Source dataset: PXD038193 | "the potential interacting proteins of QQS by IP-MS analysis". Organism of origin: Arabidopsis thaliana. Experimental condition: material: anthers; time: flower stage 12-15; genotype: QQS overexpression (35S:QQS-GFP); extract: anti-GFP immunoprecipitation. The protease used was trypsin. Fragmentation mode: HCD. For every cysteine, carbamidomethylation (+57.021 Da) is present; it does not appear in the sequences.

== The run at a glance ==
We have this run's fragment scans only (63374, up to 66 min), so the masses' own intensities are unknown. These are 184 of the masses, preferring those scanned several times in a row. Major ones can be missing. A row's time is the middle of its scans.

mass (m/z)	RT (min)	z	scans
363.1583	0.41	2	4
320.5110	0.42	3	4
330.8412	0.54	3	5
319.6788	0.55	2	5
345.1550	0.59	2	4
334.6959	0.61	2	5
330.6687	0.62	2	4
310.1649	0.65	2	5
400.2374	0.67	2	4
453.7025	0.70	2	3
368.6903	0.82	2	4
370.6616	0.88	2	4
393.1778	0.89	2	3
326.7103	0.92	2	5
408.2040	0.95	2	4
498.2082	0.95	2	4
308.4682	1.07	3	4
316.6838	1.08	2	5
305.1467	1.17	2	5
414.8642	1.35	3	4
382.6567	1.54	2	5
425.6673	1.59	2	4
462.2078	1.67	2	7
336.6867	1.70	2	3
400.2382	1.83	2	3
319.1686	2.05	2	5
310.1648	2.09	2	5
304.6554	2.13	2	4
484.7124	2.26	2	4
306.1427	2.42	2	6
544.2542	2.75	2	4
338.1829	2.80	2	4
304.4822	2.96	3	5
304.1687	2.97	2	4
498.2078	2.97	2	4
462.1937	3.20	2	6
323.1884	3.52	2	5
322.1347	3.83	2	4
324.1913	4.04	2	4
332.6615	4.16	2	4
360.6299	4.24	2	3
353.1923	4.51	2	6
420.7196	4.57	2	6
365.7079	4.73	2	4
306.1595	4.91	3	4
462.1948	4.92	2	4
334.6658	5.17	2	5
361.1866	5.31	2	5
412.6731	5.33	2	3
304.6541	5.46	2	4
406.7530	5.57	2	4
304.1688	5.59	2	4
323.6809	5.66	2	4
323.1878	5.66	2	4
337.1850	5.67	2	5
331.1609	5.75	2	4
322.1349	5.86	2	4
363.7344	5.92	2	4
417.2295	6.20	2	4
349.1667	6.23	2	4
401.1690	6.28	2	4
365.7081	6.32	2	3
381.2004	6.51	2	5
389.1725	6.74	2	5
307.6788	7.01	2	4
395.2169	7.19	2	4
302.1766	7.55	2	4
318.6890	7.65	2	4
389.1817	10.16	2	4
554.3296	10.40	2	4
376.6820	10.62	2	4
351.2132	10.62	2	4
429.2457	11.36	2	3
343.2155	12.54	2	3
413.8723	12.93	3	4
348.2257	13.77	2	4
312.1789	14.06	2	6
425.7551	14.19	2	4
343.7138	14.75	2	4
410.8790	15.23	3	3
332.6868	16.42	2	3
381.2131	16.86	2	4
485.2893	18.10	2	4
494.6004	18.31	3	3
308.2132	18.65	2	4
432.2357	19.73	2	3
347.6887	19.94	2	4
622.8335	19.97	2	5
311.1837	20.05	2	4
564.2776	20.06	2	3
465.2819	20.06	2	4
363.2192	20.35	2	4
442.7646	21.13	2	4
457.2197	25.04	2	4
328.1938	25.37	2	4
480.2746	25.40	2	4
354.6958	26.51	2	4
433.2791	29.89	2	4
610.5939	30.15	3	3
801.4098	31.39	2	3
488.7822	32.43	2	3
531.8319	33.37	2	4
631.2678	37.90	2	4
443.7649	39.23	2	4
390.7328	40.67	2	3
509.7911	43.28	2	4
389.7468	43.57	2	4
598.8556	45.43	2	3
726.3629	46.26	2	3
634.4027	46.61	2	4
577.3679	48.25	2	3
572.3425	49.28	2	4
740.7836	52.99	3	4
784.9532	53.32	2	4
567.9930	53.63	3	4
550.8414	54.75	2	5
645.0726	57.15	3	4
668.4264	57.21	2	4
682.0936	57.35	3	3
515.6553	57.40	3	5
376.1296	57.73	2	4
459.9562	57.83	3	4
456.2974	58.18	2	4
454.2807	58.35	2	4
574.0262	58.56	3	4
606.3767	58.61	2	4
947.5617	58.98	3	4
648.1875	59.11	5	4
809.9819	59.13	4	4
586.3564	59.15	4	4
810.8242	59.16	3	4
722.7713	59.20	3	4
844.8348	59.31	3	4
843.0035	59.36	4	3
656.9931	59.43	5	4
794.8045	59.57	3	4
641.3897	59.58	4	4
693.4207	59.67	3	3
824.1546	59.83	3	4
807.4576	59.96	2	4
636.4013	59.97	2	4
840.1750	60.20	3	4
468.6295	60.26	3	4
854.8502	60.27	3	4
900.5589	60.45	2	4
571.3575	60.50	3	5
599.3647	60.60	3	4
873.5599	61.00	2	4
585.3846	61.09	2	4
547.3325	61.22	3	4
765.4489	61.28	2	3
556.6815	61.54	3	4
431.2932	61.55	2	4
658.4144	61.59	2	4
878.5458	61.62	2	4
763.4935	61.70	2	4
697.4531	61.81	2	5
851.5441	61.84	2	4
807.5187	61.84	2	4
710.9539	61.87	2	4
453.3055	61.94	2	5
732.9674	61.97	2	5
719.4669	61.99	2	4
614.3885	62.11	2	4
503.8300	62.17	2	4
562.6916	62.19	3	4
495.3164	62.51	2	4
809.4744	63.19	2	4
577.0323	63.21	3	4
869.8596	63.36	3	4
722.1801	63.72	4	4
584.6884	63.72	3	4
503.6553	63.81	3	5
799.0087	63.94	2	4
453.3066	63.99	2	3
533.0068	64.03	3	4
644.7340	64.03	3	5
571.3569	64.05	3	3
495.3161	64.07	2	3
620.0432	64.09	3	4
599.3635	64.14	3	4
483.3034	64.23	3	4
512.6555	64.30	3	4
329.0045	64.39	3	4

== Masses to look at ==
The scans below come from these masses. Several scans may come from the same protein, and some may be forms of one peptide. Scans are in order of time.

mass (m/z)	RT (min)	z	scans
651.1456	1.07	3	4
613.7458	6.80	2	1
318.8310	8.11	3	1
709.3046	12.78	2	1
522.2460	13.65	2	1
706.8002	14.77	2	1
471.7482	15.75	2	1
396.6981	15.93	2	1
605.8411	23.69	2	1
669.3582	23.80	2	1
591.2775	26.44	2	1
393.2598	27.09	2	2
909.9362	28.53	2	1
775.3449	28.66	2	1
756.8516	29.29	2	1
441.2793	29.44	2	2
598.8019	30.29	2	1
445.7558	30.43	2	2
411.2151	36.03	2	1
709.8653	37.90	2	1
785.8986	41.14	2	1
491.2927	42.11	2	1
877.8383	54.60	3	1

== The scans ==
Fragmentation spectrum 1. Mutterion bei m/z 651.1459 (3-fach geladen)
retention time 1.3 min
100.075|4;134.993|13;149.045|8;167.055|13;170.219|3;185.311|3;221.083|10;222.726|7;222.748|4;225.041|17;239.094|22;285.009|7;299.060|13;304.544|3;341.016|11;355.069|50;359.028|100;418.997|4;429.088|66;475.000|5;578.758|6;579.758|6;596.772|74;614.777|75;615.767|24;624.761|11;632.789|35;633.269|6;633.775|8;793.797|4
Proposed peptides: unknown

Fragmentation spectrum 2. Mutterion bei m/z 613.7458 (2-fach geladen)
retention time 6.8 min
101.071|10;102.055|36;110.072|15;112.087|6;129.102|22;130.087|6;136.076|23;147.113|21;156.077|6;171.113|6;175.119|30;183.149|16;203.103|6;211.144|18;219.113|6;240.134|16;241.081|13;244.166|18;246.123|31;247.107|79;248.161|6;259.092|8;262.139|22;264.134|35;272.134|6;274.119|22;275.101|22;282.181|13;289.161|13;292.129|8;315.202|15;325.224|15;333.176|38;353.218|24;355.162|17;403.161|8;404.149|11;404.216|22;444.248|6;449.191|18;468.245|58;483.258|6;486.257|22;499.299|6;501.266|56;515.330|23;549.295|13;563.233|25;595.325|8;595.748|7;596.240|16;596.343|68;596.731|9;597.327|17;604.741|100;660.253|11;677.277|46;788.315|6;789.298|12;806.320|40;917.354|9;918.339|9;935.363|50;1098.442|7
Proposed peptides:
1. QYEENNCNR (99%)
Source protein: Splicing factor U2af small subunit A (U2AF35A, Q9S709)
Ion assignments: 101.071 [a1]; 102.055 [imm. E]; 112.087 [imm. R-NH3]; 136.076 [imm. Y]; 175.119 [y1]; 264.134 [a2]; 272.134 [y2-NH3]; 274.119 [b2-H2O]; 275.101 [b2-NH3]; 289.161 [y2]; 292.129 [b2]; 403.161 [b3-H2O]; 404.149 [b3-NH3]; 449.191 [y3]; 563.233 [y4]; 604.741 [precursor-H2O 2+]; 660.253 [y5-NH3]; 677.277 [y5]; 788.315 [y6-H2O]; 789.298 [y6-NH3]; 806.320 [y6]; 917.354 [y7-H2O]; 918.339 [y7-NH3]; 935.363 [y7]

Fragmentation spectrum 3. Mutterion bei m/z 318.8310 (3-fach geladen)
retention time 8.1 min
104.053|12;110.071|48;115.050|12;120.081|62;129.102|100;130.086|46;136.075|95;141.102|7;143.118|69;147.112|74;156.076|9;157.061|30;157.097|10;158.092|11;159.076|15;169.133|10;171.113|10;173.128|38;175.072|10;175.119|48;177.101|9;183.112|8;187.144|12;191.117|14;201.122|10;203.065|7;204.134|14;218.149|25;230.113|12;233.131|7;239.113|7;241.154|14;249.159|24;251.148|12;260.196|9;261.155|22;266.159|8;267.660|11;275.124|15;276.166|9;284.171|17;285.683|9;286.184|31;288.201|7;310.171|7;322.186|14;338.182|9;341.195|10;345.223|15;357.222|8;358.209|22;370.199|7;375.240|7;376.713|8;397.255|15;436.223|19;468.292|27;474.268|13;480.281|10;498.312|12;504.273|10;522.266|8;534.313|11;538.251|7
Proposed peptides:
1. SDAFHHLK (99%)
Source protein: Vacuolar fusion protein MON1 homolog (MON1, Q9SKN1)
Ion assignments: 110.071 [imm. H]; 120.081 [imm. F]; 129.102 [y1-H2O]; 130.086 [y1-NH3]; 147.112 [y1]; 175.072 [a2]; 203.065 [b2]; 260.196 [y2]; 267.660 [y4 2+]; 341.195 [y5 2+]; 376.713 [y6 2+]; 397.255 [y3]; 534.313 [y4]

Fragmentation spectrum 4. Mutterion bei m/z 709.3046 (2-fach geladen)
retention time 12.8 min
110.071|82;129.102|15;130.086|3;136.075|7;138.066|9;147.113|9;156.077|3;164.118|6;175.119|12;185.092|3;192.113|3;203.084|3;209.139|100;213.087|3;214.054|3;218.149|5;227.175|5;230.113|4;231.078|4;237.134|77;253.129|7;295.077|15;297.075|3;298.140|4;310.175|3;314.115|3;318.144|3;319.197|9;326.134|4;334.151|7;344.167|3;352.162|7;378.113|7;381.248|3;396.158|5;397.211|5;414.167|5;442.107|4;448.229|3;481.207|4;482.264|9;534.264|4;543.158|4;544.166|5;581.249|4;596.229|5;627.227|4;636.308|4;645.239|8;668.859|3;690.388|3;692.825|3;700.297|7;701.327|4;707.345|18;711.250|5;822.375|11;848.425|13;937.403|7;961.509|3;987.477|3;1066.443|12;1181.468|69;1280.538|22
Proposed peptides:
1. HVDEDDASTSWR (99%)
Source protein: Vacuolar fusion protein MON1 homolog (MON1, Q9SKN1)
Ion assignments: 110.071 [imm. H]; 175.119 [y1]; 209.139 [a2]; 237.134 [b2]; 334.151 [b3-H2O]; 344.167 [y2-NH3]; 352.162 [b3]; 448.229 [y3]; 481.207 [b4]; 596.229 [b5]; 636.308 [y5]; 700.297 [precursor-H2O 2+]; 707.345 [y6]; 711.250 [b6]; 822.375 [y7]; 937.403 [y8]; 1066.443 [y9]; 1181.468 [y10]; 1280.538 [y11]

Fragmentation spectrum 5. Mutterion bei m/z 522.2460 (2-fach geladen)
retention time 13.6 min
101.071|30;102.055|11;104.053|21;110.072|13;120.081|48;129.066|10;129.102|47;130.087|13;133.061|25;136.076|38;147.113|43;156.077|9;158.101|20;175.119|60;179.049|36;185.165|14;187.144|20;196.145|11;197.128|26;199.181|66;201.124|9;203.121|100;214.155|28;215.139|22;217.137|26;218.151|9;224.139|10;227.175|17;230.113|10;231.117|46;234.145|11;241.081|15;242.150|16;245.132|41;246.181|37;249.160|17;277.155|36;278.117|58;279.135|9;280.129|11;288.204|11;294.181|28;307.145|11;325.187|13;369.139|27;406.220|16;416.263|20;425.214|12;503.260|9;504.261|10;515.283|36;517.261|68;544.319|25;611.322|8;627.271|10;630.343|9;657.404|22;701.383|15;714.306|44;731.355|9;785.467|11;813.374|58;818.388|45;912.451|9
Proposed peptides:
1. MVVSSDSYR (99%)
Source protein: Ubiquitin carboxyl-terminal hydrolase 26 (UBP26, Q9SCJ9)
Ion assignments: 104.053 [imm. M]; 136.076 [imm. Y]; 175.119 [y1]; 203.121 [a2]; 231.117 [b2]; 425.214 [y3]; 627.271 [y5]; 714.306 [y6]; 813.374 [y7]; 912.451 [y8]

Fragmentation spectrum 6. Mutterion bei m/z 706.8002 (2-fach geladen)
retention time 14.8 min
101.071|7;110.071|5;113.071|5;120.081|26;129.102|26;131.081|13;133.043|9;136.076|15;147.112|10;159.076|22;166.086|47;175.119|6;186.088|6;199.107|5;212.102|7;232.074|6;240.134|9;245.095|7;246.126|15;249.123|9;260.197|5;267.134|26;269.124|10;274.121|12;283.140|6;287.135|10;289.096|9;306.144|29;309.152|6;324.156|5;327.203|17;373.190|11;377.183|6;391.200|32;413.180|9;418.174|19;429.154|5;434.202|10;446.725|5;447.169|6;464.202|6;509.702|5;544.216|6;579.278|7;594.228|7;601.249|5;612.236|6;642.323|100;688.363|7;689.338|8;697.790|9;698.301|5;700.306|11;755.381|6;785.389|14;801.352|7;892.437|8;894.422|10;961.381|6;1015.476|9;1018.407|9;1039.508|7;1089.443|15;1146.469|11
Proposed peptides:
1. KECPNATCGAGTF (99%)
Source protein: Ubiquitin-ribosomal protein eS31y fusion protein (RPS27AB, P59232) (or a close relative)
Ion assignments: 120.081 [imm. F]; 133.043 [imm. C(cam)]; 166.086 [y1]; 186.088 [internal GAG]; 240.134 [b2-H2O]; 249.123 [y2-H2O]; 267.134 [y2]; 269.124 [internal NAT-H2O]; 283.140 [internal PNA]; 287.135 [internal NAT]; 289.096 [internal CGA]; 306.144 [y3-H2O]; 324.156 [y3]; 377.183 [y4-H2O]; 418.174 [b3]; 434.202 [y5-H2O]; 509.702 [b9 2+]; 544.216 [internal PNATC]; 594.228 [y6-H2O]; 612.236 [y6]; 697.790 [precursor-H2O 2+]; 700.306 [b6]; 801.352 [b7]; 961.381 [b8]; 1018.407 [b9]; 1089.443 [b10]; 1146.469 [b11]

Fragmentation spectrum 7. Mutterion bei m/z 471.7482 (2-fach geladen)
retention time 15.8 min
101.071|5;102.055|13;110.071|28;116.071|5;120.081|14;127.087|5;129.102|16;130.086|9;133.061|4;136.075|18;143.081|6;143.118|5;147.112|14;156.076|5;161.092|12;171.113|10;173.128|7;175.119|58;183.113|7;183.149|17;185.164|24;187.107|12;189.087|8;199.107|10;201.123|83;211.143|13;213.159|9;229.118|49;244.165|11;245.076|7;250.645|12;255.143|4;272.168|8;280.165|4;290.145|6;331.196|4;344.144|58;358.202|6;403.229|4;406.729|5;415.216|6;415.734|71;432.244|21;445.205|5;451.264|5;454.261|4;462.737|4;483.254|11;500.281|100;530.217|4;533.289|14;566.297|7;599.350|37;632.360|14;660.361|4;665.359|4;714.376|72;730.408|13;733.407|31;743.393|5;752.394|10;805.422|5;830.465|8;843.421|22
Proposed peptides:
1. VEDVPIDR (99%)
Source protein: Vacuolar fusion protein MON1 homolog (MON1, Q9SKN1)
Ion assignments: 102.055 [imm. E]; 175.119 [y1]; 183.149 [internal PI-CO]; 201.123 [a2]; 211.143 [internal PI]; 229.118 [b2]; 245.076 [internal ED]; 250.645 [y4 2+]; 290.145 [y2]; 344.144 [b3]; 403.229 [y3]; 462.737 [precursor-H2O 2+]; 483.254 [y4-NH3]; 500.281 [y4]; 599.350 [y5]; 714.376 [y6]; 843.421 [y7]

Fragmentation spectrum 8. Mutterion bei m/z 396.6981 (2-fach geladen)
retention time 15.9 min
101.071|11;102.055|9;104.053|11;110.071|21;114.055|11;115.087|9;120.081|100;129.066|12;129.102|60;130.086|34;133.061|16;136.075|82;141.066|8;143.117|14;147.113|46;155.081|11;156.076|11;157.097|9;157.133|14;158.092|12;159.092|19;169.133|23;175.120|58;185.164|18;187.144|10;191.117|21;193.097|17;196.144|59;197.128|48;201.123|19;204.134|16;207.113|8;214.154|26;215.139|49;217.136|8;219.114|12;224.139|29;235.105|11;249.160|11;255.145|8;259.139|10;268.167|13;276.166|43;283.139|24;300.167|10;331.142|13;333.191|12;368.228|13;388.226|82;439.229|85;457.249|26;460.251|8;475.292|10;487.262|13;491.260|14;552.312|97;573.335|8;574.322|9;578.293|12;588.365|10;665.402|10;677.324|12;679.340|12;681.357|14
Proposed peptides:
1. [+42.0106]-ATSSAWK (80%)
Source protein: 2,3-bisphosphoglycerate-independent phosphoglycerate mutase 1 (PGM1, O04499), if the peptide is right
Ion assignments: 114.055 [b1]; 129.102 [y1-H2O]; 130.086 [y1-NH3]; 147.113 [y1]; 159.092 [imm. W]; 333.191 [y2]; 491.260 [y4]; 578.293 [y5]; 679.340 [y6]

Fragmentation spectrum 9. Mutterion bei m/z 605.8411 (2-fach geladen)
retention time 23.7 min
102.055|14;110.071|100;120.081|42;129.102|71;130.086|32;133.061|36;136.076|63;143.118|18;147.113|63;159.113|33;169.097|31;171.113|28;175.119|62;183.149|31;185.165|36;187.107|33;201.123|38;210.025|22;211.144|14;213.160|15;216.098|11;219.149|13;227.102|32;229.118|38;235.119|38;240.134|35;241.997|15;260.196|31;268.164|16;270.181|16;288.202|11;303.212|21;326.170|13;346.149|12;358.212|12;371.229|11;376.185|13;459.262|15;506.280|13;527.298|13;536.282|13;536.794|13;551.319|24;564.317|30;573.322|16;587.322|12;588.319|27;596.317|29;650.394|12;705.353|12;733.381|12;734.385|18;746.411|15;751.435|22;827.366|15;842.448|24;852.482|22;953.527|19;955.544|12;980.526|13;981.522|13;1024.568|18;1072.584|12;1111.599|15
Proposed peptides:
1. VSATTTVYQLK (90%)
Source protein: Ubiquitin carboxyl-terminal hydrolase 26 (UBP26, Q9SCJ9)
Ion assignments: 129.102 [y1-H2O]; 130.086 [y1-NH3]; 136.076 [imm. Y]; 147.113 [y1]; 159.113 [a2]; 169.097 [b2-H2O]; 187.107 [b2]; 240.134 [b3-H2O]; 260.196 [y2]; 371.229 [y3-NH3]; 551.319 [y4]; 751.435 [y6]; 852.482 [y7]; 953.527 [y8]; 1024.568 [y9]; 1111.599 [y10]

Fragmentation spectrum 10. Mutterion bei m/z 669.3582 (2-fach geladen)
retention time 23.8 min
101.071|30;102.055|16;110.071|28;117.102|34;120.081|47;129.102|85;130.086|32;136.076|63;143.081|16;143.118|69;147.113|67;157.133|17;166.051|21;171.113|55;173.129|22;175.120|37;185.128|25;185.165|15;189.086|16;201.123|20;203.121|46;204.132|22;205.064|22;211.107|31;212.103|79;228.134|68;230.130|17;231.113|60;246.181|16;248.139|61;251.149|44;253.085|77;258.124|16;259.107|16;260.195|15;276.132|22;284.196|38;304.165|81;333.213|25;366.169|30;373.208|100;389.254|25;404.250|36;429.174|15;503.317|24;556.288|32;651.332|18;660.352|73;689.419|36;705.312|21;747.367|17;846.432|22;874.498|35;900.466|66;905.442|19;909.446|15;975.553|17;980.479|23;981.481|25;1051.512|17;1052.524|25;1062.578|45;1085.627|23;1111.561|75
Proposed peptides:
1. QFSTGQSVVASVK (99%)
Source protein: rRNA biogenesis protein RRP5 (RRP5, F4J8K6)
Ion assignments: 101.071 [a1]; 120.081 [imm. F]; 129.102 [y1-H2O]; 130.086 [y1-NH3]; 147.113 [y1]; 246.181 [y2]; 248.139 [a2]; 258.124 [b2-H2O]; 259.107 [b2-NH3]; 276.132 [b2]; 333.213 [y3]; 404.250 [y4]; 503.317 [y5]; 660.352 [precursor-H2O 2+]; 689.419 [y7]; 874.498 [y9]; 975.553 [y10]; 1062.578 [y11]

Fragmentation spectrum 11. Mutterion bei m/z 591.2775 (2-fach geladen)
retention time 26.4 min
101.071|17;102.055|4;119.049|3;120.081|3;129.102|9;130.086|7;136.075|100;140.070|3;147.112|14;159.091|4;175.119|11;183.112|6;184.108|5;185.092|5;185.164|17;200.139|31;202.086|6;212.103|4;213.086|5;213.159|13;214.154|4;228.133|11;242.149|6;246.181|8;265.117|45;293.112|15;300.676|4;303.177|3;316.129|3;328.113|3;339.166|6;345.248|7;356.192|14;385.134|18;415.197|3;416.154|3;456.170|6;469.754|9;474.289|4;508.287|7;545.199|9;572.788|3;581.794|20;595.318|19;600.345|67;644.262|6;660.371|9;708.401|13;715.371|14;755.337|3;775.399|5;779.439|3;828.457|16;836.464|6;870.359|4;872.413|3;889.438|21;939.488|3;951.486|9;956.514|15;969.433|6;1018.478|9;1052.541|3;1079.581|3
Proposed peptides:
1. YENDWEVVK (99%)
Source protein: 2,3-bisphosphoglycerate-independent phosphoglycerate mutase 1 (PGM1, O04499)
Ion assignments: 102.055 [imm. E]; 129.102 [y1-H2O]; 130.086 [y1-NH3]; 136.075 [imm. Y]; 147.112 [y1]; 159.091 [imm. W]; 246.181 [y2]; 265.117 [a2]; 293.112 [b2]; 345.248 [y3]; 415.197 [internal WEV]; 416.154 [internal NDW]; 474.289 [y4]; 545.199 [internal ENDW]; 660.371 [y5]; 775.399 [y6]; 872.413 [y7-NH3]; 889.438 [y7]; 1018.478 [y8]
Probably co-isolated: QTDGALSGYIR, charge 2, m/z 590.80; its peaks: 175.119 [y1]; 508.287 [y4]; 595.318 [y5]; 708.401 [y6]; 779.439 [y7]; 836.464 [y8]; 951.486 [y9]

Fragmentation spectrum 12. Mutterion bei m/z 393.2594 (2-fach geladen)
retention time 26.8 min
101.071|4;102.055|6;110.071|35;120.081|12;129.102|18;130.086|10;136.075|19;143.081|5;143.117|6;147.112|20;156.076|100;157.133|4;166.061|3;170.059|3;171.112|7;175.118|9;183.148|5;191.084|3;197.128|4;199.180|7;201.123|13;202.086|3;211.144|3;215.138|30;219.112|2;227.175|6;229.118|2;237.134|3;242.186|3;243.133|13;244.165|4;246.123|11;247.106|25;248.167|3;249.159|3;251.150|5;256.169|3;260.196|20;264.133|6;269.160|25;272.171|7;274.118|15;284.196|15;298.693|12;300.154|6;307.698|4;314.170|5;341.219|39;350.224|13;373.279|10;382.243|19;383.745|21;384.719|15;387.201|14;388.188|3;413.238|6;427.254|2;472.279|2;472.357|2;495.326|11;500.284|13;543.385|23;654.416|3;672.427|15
Proposed peptides:
1. LEAVLLK (85%)
2. IEAVILK (10%)
Source protein: Vacuolar fusion protein MON1 homolog (MON1, Q9SKN1)
Ion assignments for the first candidate: 102.055 [imm. E]; 129.102 [y1-H2O]; 130.086 [y1-NH3]; 147.112 [y1]; 215.138 [a2]; 242.186 [y2-H2O]; 243.133 [b2]; 260.196 [y2]; 284.196 [internal AVL]; 300.154 [internal EAV]; 314.170 [b3]; 373.279 [y3]; 413.238 [b4]; 543.385 [y5]; 654.416 [y6-H2O]; 672.427 [y6]

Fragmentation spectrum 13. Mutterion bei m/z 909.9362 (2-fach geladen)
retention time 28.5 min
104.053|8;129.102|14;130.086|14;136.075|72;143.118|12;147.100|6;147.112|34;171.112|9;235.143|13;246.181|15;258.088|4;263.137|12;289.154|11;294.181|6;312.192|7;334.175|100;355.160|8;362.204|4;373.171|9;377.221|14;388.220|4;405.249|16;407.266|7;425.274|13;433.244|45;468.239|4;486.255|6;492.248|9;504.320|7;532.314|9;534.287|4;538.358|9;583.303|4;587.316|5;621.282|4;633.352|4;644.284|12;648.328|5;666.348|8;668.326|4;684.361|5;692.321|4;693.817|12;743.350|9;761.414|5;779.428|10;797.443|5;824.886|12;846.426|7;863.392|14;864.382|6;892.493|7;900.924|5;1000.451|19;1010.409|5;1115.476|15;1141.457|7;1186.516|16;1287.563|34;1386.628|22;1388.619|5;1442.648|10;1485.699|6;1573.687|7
Proposed peptides:
1. GIYVVTADHGNAEDMVK (99%)
Source protein: 2,3-bisphosphoglycerate-independent phosphoglycerate mutase 1 (PGM1, O04499) (or a close relative)
Ion assignments: 104.053 [imm. M]; 129.102 [y1-H2O]; 130.086 [y1-NH3]; 136.075 [imm. Y]; 143.118 [a2]; 147.112 [y1]; 171.112 [b2]; 235.143 [internal YV-CO]; 246.181 [y2]; 263.137 [internal YV]; 334.175 [b3]; 362.204 [internal YVV]; 377.221 [y3]; 405.249 [a4]; 433.244 [b4]; 492.248 [y4]; 504.320 [a5]; 532.314 [b5]; 633.352 [b6]; 644.284 [y12 2+]; 692.321 [y6]; 693.817 [y13 2+]; 743.350 [y14 2+]; 824.886 [y15 2+]; 863.392 [y8]; 900.924 [precursor-H2O 2+]; 1000.451 [y9]; 1115.476 [y10]; 1186.516 [y11]; 1287.563 [y12]; 1386.628 [y13]; 1442.648 [b14]; 1485.699 [y14]; 1573.687 [b15]

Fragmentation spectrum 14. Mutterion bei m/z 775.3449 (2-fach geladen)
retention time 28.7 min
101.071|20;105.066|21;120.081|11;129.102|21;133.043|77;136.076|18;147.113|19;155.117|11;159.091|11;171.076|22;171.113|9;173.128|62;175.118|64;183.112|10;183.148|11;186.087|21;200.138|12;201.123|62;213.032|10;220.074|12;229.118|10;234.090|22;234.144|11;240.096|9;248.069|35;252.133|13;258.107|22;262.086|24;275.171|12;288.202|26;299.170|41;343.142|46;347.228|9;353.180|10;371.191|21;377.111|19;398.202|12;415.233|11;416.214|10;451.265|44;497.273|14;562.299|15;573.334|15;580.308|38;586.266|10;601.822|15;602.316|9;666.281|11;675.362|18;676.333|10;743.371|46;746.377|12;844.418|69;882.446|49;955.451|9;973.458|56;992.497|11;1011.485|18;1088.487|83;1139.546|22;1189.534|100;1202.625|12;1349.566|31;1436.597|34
Proposed peptides:
1. ISCTDETYEYLR (99%)
Source protein: Vacuolar fusion protein MON1 homolog (MON1, Q9SKN1)
Ion assignments: 133.043 [imm. C(cam)]; 136.076 [imm. Y]; 173.128 [a2]; 175.118 [y1]; 183.112 [b2-H2O]; 201.123 [b2]; 220.074 [internal SC-CO]; 234.090 [internal CT-CO]; 248.069 [internal SC]; 262.086 [internal CT]; 288.202 [y2]; 343.142 [b3-H2O]; 377.111 [internal CTD]; 451.265 [y3]; 562.299 [y4-H2O]; 580.308 [y4]; 586.266 [y9-H2O 2+]; 666.281 [y10-H2O 2+]; 743.371 [y5]; 844.418 [y6]; 955.451 [y7-H2O]; 973.458 [y7]; 1088.487 [y8]; 1189.534 [y9]; 1349.566 [y10]; 1436.597 [y11]

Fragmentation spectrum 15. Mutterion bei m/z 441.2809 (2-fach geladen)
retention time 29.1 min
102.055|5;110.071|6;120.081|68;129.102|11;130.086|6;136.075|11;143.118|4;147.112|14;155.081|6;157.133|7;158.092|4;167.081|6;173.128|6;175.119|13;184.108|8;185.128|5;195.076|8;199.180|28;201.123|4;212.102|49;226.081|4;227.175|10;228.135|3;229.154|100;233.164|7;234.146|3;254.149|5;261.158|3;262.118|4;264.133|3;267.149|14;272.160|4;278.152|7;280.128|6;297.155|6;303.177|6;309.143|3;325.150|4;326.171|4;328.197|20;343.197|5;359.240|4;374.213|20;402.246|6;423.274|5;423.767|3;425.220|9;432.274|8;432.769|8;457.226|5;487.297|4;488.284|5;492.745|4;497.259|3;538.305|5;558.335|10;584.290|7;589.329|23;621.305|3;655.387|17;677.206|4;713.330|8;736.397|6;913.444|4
Proposed peptides:
1. ILPGVGGLR (95%)
Source protein: rRNA biogenesis protein RRP5 (RRP5, F4J8K6)
Ion assignments: 158.092 [y1-NH3]; 175.119 [y1]; 199.180 [a2]; 227.175 [b2]; 328.197 [y7 2+]; 402.246 [y4]; 432.274 [precursor-H2O 2+]; 432.769 [precursor-NH3 2+]; 558.335 [y6]; 655.387 [y7]

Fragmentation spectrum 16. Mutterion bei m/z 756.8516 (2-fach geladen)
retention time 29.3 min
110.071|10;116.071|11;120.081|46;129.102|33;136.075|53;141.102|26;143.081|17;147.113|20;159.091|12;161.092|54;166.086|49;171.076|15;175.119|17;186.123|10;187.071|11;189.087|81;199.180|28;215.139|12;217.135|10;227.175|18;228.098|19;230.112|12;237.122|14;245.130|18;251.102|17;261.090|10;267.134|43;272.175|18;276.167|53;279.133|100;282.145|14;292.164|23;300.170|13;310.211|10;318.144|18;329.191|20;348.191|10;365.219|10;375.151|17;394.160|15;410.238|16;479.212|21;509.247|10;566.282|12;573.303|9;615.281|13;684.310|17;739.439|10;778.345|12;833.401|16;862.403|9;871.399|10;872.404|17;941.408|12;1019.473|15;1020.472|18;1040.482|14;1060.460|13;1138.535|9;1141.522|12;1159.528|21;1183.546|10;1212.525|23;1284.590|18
Proposed peptides:
1. TSGEYLTHNGVSTF (98%)
Source protein: 2,3-bisphosphoglycerate-independent phosphoglycerate mutase 1 (PGM1, O04499)
Ion assignments: 110.071 [imm. H]; 120.081 [imm. F]; 136.075 [imm. Y]; 161.092 [a2]; 166.086 [y1]; 171.076 [b2-H2O]; 189.087 [b2]; 228.098 [b3-H2O]; 267.134 [y2]; 375.151 [b4]; 615.281 [b12-NH3 2+]; 862.403 [y8]; 871.399 [b8-H2O]; 1060.460 [b10]; 1141.522 [b11-H2O]; 1159.528 [b11]

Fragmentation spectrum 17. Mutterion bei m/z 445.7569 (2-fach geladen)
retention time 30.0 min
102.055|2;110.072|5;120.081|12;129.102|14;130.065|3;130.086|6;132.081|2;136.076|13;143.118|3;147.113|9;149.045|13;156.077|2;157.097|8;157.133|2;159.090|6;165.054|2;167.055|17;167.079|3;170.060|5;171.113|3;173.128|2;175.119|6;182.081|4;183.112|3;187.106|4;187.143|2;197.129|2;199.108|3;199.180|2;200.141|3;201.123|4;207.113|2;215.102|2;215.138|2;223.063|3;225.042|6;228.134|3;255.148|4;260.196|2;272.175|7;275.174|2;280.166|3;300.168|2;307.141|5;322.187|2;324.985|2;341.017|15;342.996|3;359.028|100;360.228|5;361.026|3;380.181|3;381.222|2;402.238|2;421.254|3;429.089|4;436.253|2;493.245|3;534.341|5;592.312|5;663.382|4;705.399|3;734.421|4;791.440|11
Proposed peptides:
1. VGAELVFR (99%)
Source protein: rRNA biogenesis protein RRP5 (RRP5, F4J8K6)
Ion assignments: 102.055 [imm. E]; 120.081 [imm. F]; 129.102 [a2]; 157.097 [b2]; 175.119 [y1]; 200.141 [a3]; 228.134 [b3]; 322.187 [y2]; 421.254 [y3]; 534.341 [y4]; 663.382 [y5]; 734.421 [y6]; 791.440 [y7]

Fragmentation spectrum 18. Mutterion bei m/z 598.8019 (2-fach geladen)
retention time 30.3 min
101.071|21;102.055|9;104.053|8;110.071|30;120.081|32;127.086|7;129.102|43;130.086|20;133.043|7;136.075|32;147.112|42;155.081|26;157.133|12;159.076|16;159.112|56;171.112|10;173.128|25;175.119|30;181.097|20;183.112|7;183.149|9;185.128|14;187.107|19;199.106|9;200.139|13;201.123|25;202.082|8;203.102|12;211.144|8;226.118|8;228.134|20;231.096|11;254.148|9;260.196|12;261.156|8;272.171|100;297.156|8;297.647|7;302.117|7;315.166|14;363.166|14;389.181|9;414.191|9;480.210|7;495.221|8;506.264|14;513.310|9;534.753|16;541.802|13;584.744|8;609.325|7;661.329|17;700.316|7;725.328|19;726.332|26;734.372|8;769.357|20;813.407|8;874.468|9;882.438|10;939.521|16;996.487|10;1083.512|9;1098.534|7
Proposed peptides:
1. LSNLCDTFVK (99%)
Source protein: rRNA biogenesis protein RRP5 (RRP5, F4J8K6)
Ion assignments: 120.081 [imm. F]; 129.102 [y1-H2O]; 130.086 [y1-NH3]; 133.043 [imm. C(cam)]; 147.112 [y1]; 173.128 [a2]; 183.112 [b2-H2O]; 201.123 [b2]; 297.156 [b3-H2O]; 315.166 [b3]; 609.325 [y5]; 769.357 [y6]; 882.438 [y7]; 996.487 [y8]; 1083.512 [y9]

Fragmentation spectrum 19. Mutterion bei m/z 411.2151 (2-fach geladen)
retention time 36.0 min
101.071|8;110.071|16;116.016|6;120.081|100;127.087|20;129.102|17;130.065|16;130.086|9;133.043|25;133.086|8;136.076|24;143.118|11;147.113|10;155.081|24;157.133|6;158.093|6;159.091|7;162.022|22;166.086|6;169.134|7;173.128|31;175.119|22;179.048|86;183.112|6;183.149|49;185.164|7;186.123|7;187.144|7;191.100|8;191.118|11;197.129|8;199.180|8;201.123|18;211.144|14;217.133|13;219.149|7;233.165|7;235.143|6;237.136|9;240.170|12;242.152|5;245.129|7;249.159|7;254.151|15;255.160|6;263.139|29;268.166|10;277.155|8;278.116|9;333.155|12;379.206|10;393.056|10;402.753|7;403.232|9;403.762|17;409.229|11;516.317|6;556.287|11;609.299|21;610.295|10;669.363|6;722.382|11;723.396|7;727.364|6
Proposed peptides:
1. GPIYLVC (85%)
Source protein: Vacuolar fusion protein MON1 homolog (MON1, Q9SKN1)
Ion assignments: 127.087 [a2]; 133.043 [imm. C(cam)]; 136.076 [imm. Y]; 155.081 [b2]; 179.048 [y1]; 240.170 [a3]; 268.166 [b3]; 278.116 [y2]

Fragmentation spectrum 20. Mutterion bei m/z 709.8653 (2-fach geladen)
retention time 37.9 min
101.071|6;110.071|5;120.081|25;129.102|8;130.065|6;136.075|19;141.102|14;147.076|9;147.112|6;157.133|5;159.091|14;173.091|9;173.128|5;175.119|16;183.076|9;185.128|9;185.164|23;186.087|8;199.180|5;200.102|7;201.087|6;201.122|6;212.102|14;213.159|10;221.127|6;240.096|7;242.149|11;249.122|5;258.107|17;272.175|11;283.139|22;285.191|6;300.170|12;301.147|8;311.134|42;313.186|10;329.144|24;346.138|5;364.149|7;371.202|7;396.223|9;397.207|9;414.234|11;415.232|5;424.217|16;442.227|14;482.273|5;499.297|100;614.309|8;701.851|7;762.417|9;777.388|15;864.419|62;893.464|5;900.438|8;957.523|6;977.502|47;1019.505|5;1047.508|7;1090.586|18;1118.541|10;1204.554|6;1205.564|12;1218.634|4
Proposed peptides:
1. EAGALLSYDPNLR (99%)
Source protein: Probable fructokinase-1 (At2g31390, Q9SID0) (or a close relative)
Ion assignments: 136.075 [imm. Y]; 157.133 [internal AL-CO]; 173.091 [a2]; 173.128 [internal LS-CO]; 175.119 [y1]; 183.076 [b2-H2O]; 185.128 [internal AL]; 200.102 [internal AGA]; 201.087 [b2]; 201.122 [internal LS]; 212.102 [internal PN]; 240.096 [b3-H2O]; 242.149 [internal GAL]; 258.107 [b3]; 311.134 [b4-H2O]; 313.186 [internal AGAL]; 329.144 [b4]; 414.234 [a5]; 424.217 [b5-H2O]; 442.227 [b5]; 482.273 [y4-NH3]; 499.297 [y4]; 777.388 [y6]; 864.419 [y7]; 977.502 [y8]; 1090.586 [y9]; 1218.634 [y11]

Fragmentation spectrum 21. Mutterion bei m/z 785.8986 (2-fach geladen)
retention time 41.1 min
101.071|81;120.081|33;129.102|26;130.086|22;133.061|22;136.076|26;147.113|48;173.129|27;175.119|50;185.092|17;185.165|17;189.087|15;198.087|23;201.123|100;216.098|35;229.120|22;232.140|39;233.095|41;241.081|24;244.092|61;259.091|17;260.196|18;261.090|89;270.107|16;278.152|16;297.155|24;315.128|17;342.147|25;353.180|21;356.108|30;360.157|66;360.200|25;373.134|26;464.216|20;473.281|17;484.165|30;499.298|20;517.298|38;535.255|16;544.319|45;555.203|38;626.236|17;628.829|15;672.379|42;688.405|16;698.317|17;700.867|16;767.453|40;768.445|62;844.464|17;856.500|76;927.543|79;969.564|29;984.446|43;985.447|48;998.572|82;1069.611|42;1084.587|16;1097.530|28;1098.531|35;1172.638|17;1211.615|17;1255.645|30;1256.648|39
Proposed peptides:
1. EEDQAAAALQALQGR (99%)
Source protein: Splicing factor U2af small subunit A (U2AF35A, Q9S709)
Ion assignments: 101.071 [imm. Q]; 175.119 [y1]; 232.140 [y2]; 241.081 [b2-H2O]; 259.091 [b2]; 315.128 [internal DQA]; 356.108 [b3-H2O]; 360.200 [y3]; 373.134 [internal EDQ]; 473.281 [y4]; 484.165 [b4-H2O]; 544.319 [y5]; 555.203 [b5-H2O]; 626.236 [b6-H2O]; 672.379 [y6]; 856.500 [y8]; 927.543 [y9]; 998.572 [y10]; 1069.611 [y11]

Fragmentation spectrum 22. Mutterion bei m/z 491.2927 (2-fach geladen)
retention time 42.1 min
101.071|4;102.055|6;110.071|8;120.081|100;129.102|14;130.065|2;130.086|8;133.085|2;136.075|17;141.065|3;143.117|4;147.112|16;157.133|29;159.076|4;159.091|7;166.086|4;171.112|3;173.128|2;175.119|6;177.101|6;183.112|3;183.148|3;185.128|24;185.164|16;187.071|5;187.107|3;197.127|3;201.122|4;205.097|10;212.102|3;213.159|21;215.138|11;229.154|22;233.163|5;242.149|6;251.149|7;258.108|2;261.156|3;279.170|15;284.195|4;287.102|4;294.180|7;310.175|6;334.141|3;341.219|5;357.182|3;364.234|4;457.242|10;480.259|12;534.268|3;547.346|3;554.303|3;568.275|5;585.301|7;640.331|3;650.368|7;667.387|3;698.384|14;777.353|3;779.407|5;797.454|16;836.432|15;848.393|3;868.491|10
Proposed peptides:
1. LAVLQFYK (98%)
Source protein: Ubiquitin-ribosomal protein eS31y fusion protein (RPS27AB, P59232) (or a close relative)
Ion assignments: 101.071 [imm. Q]; 120.081 [imm. F]; 129.102 [y1-H2O]; 130.086 [y1-NH3]; 136.075 [imm. Y]; 143.117 [internal AV-CO]; 147.112 [y1]; 157.133 [a2]; 171.112 [internal AV]; 185.128 [b2]; 185.164 [internal VL-CO]; 213.159 [internal VL]; 242.149 [internal LQ]; 284.195 [b3]; 310.175 [y2]; 341.219 [internal VLQ]; 457.242 [y3]; 568.275 [y4-NH3]; 585.301 [y4]; 698.384 [y5]; 797.454 [y6]; 868.491 [y7]
Probably co-isolated: FGEAVWFK, charge 2, m/z 492.25; its peaks: 205.097 [b2]; 294.180 [y2]; 334.141 [b3]; 480.259 [y3]; 650.368 [y5]; 779.407 [y6]; 836.432 [y7]

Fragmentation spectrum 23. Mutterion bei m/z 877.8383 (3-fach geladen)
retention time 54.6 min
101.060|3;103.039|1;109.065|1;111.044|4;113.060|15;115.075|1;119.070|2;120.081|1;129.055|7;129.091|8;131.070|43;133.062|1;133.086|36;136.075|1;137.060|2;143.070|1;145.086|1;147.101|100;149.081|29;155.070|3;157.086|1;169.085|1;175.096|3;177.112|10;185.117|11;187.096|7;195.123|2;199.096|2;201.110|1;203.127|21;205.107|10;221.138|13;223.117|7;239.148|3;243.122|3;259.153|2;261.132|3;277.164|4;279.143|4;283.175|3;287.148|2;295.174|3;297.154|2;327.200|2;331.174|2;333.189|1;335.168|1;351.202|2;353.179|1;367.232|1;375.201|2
Proposed peptides: not identified

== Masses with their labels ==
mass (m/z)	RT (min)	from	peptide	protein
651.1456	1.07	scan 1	unknown	-
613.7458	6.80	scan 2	QYEENNCNR	U2AF35A
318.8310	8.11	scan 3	SDAFHHLK	MON1
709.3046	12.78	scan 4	HVDEDDASTSWR	MON1
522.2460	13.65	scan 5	MVVSSDSYR	UBP26
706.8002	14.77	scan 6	KECPNATCGAGTF	RPS27AB (or a close relative)
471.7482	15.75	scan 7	VEDVPIDR	MON1
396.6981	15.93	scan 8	[+42.0106]-ATSSAWK (uncertain)	PGM1, if the peptide is right
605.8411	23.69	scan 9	VSATTTVYQLK	UBP26
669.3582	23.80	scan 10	QFSTGQSVVASVK	RRP5
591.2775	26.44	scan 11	YENDWEVVK	PGM1
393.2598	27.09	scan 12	LEAVLLK	MON1
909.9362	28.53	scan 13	GIYVVTADHGNAEDMVK	PGM1 (or a close relative)
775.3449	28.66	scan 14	ISCTDETYEYLR	MON1
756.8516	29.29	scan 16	TSGEYLTHNGVSTF	PGM1
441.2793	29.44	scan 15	ILPGVGGLR	RRP5
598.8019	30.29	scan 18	LSNLCDTFVK	RRP5
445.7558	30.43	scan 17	VGAELVFR	RRP5
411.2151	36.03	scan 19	GPIYLVC	MON1
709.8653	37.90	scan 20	EAGALLSYDPNLR	At2g31390 (or a close relative)
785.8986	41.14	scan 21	EEDQAAAALQALQGR	U2AF35A
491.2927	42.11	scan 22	LAVLQFYK	RPS27AB (or a close relative)
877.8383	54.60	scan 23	unknown	-

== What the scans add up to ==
- Scans 2 and 21: 2 peptides of Splicing factor U2af small subunit A (U2AF35A, Q9S709). These scans cover residues 118-132 and 156-164 of its 296 residues.
- Scans 3, 4, 7, 12, 14 and 19: 6 peptides of Vacuolar fusion protein MON1 homolog (MON1, Q9SKN1). These scans cover residues 166-177, 240-258, 422-429, 435-441 and 459-466 of its 607 residues.
- Scans 5 and 9: 2 peptides of Ubiquitin carboxyl-terminal hydrolase 26 (UBP26, Q9SCJ9). These scans cover residues 605-613 and 971-981 of its 1067 residues.
- Scans 6 and 22: 2 peptides of Ubiquitin-ribosomal protein eS31y fusion protein (RPS27AB, P59232). These scans cover residues 100-107 and 119-131 of its 157 residues. Each could also come from a close relative.
- Scans 10, 15, 17 and 18: 4 peptides of rRNA biogenesis protein RRP5 (RRP5, F4J8K6). These scans cover residues 536-543, 1003-1015, 1270-1278 and 1398-1407 of its 1920 residues.
- Scans 11, 13 and 16: 3 peptides of 2,3-bisphosphoglycerate-independent phosphoglycerate mutase 1 (PGM1, O04499). These scans cover residues 213-221, 340-353 and 463-479 of its 557 residues. 1 of the peptides could also come from a close relative. Scan 8 may belong here too.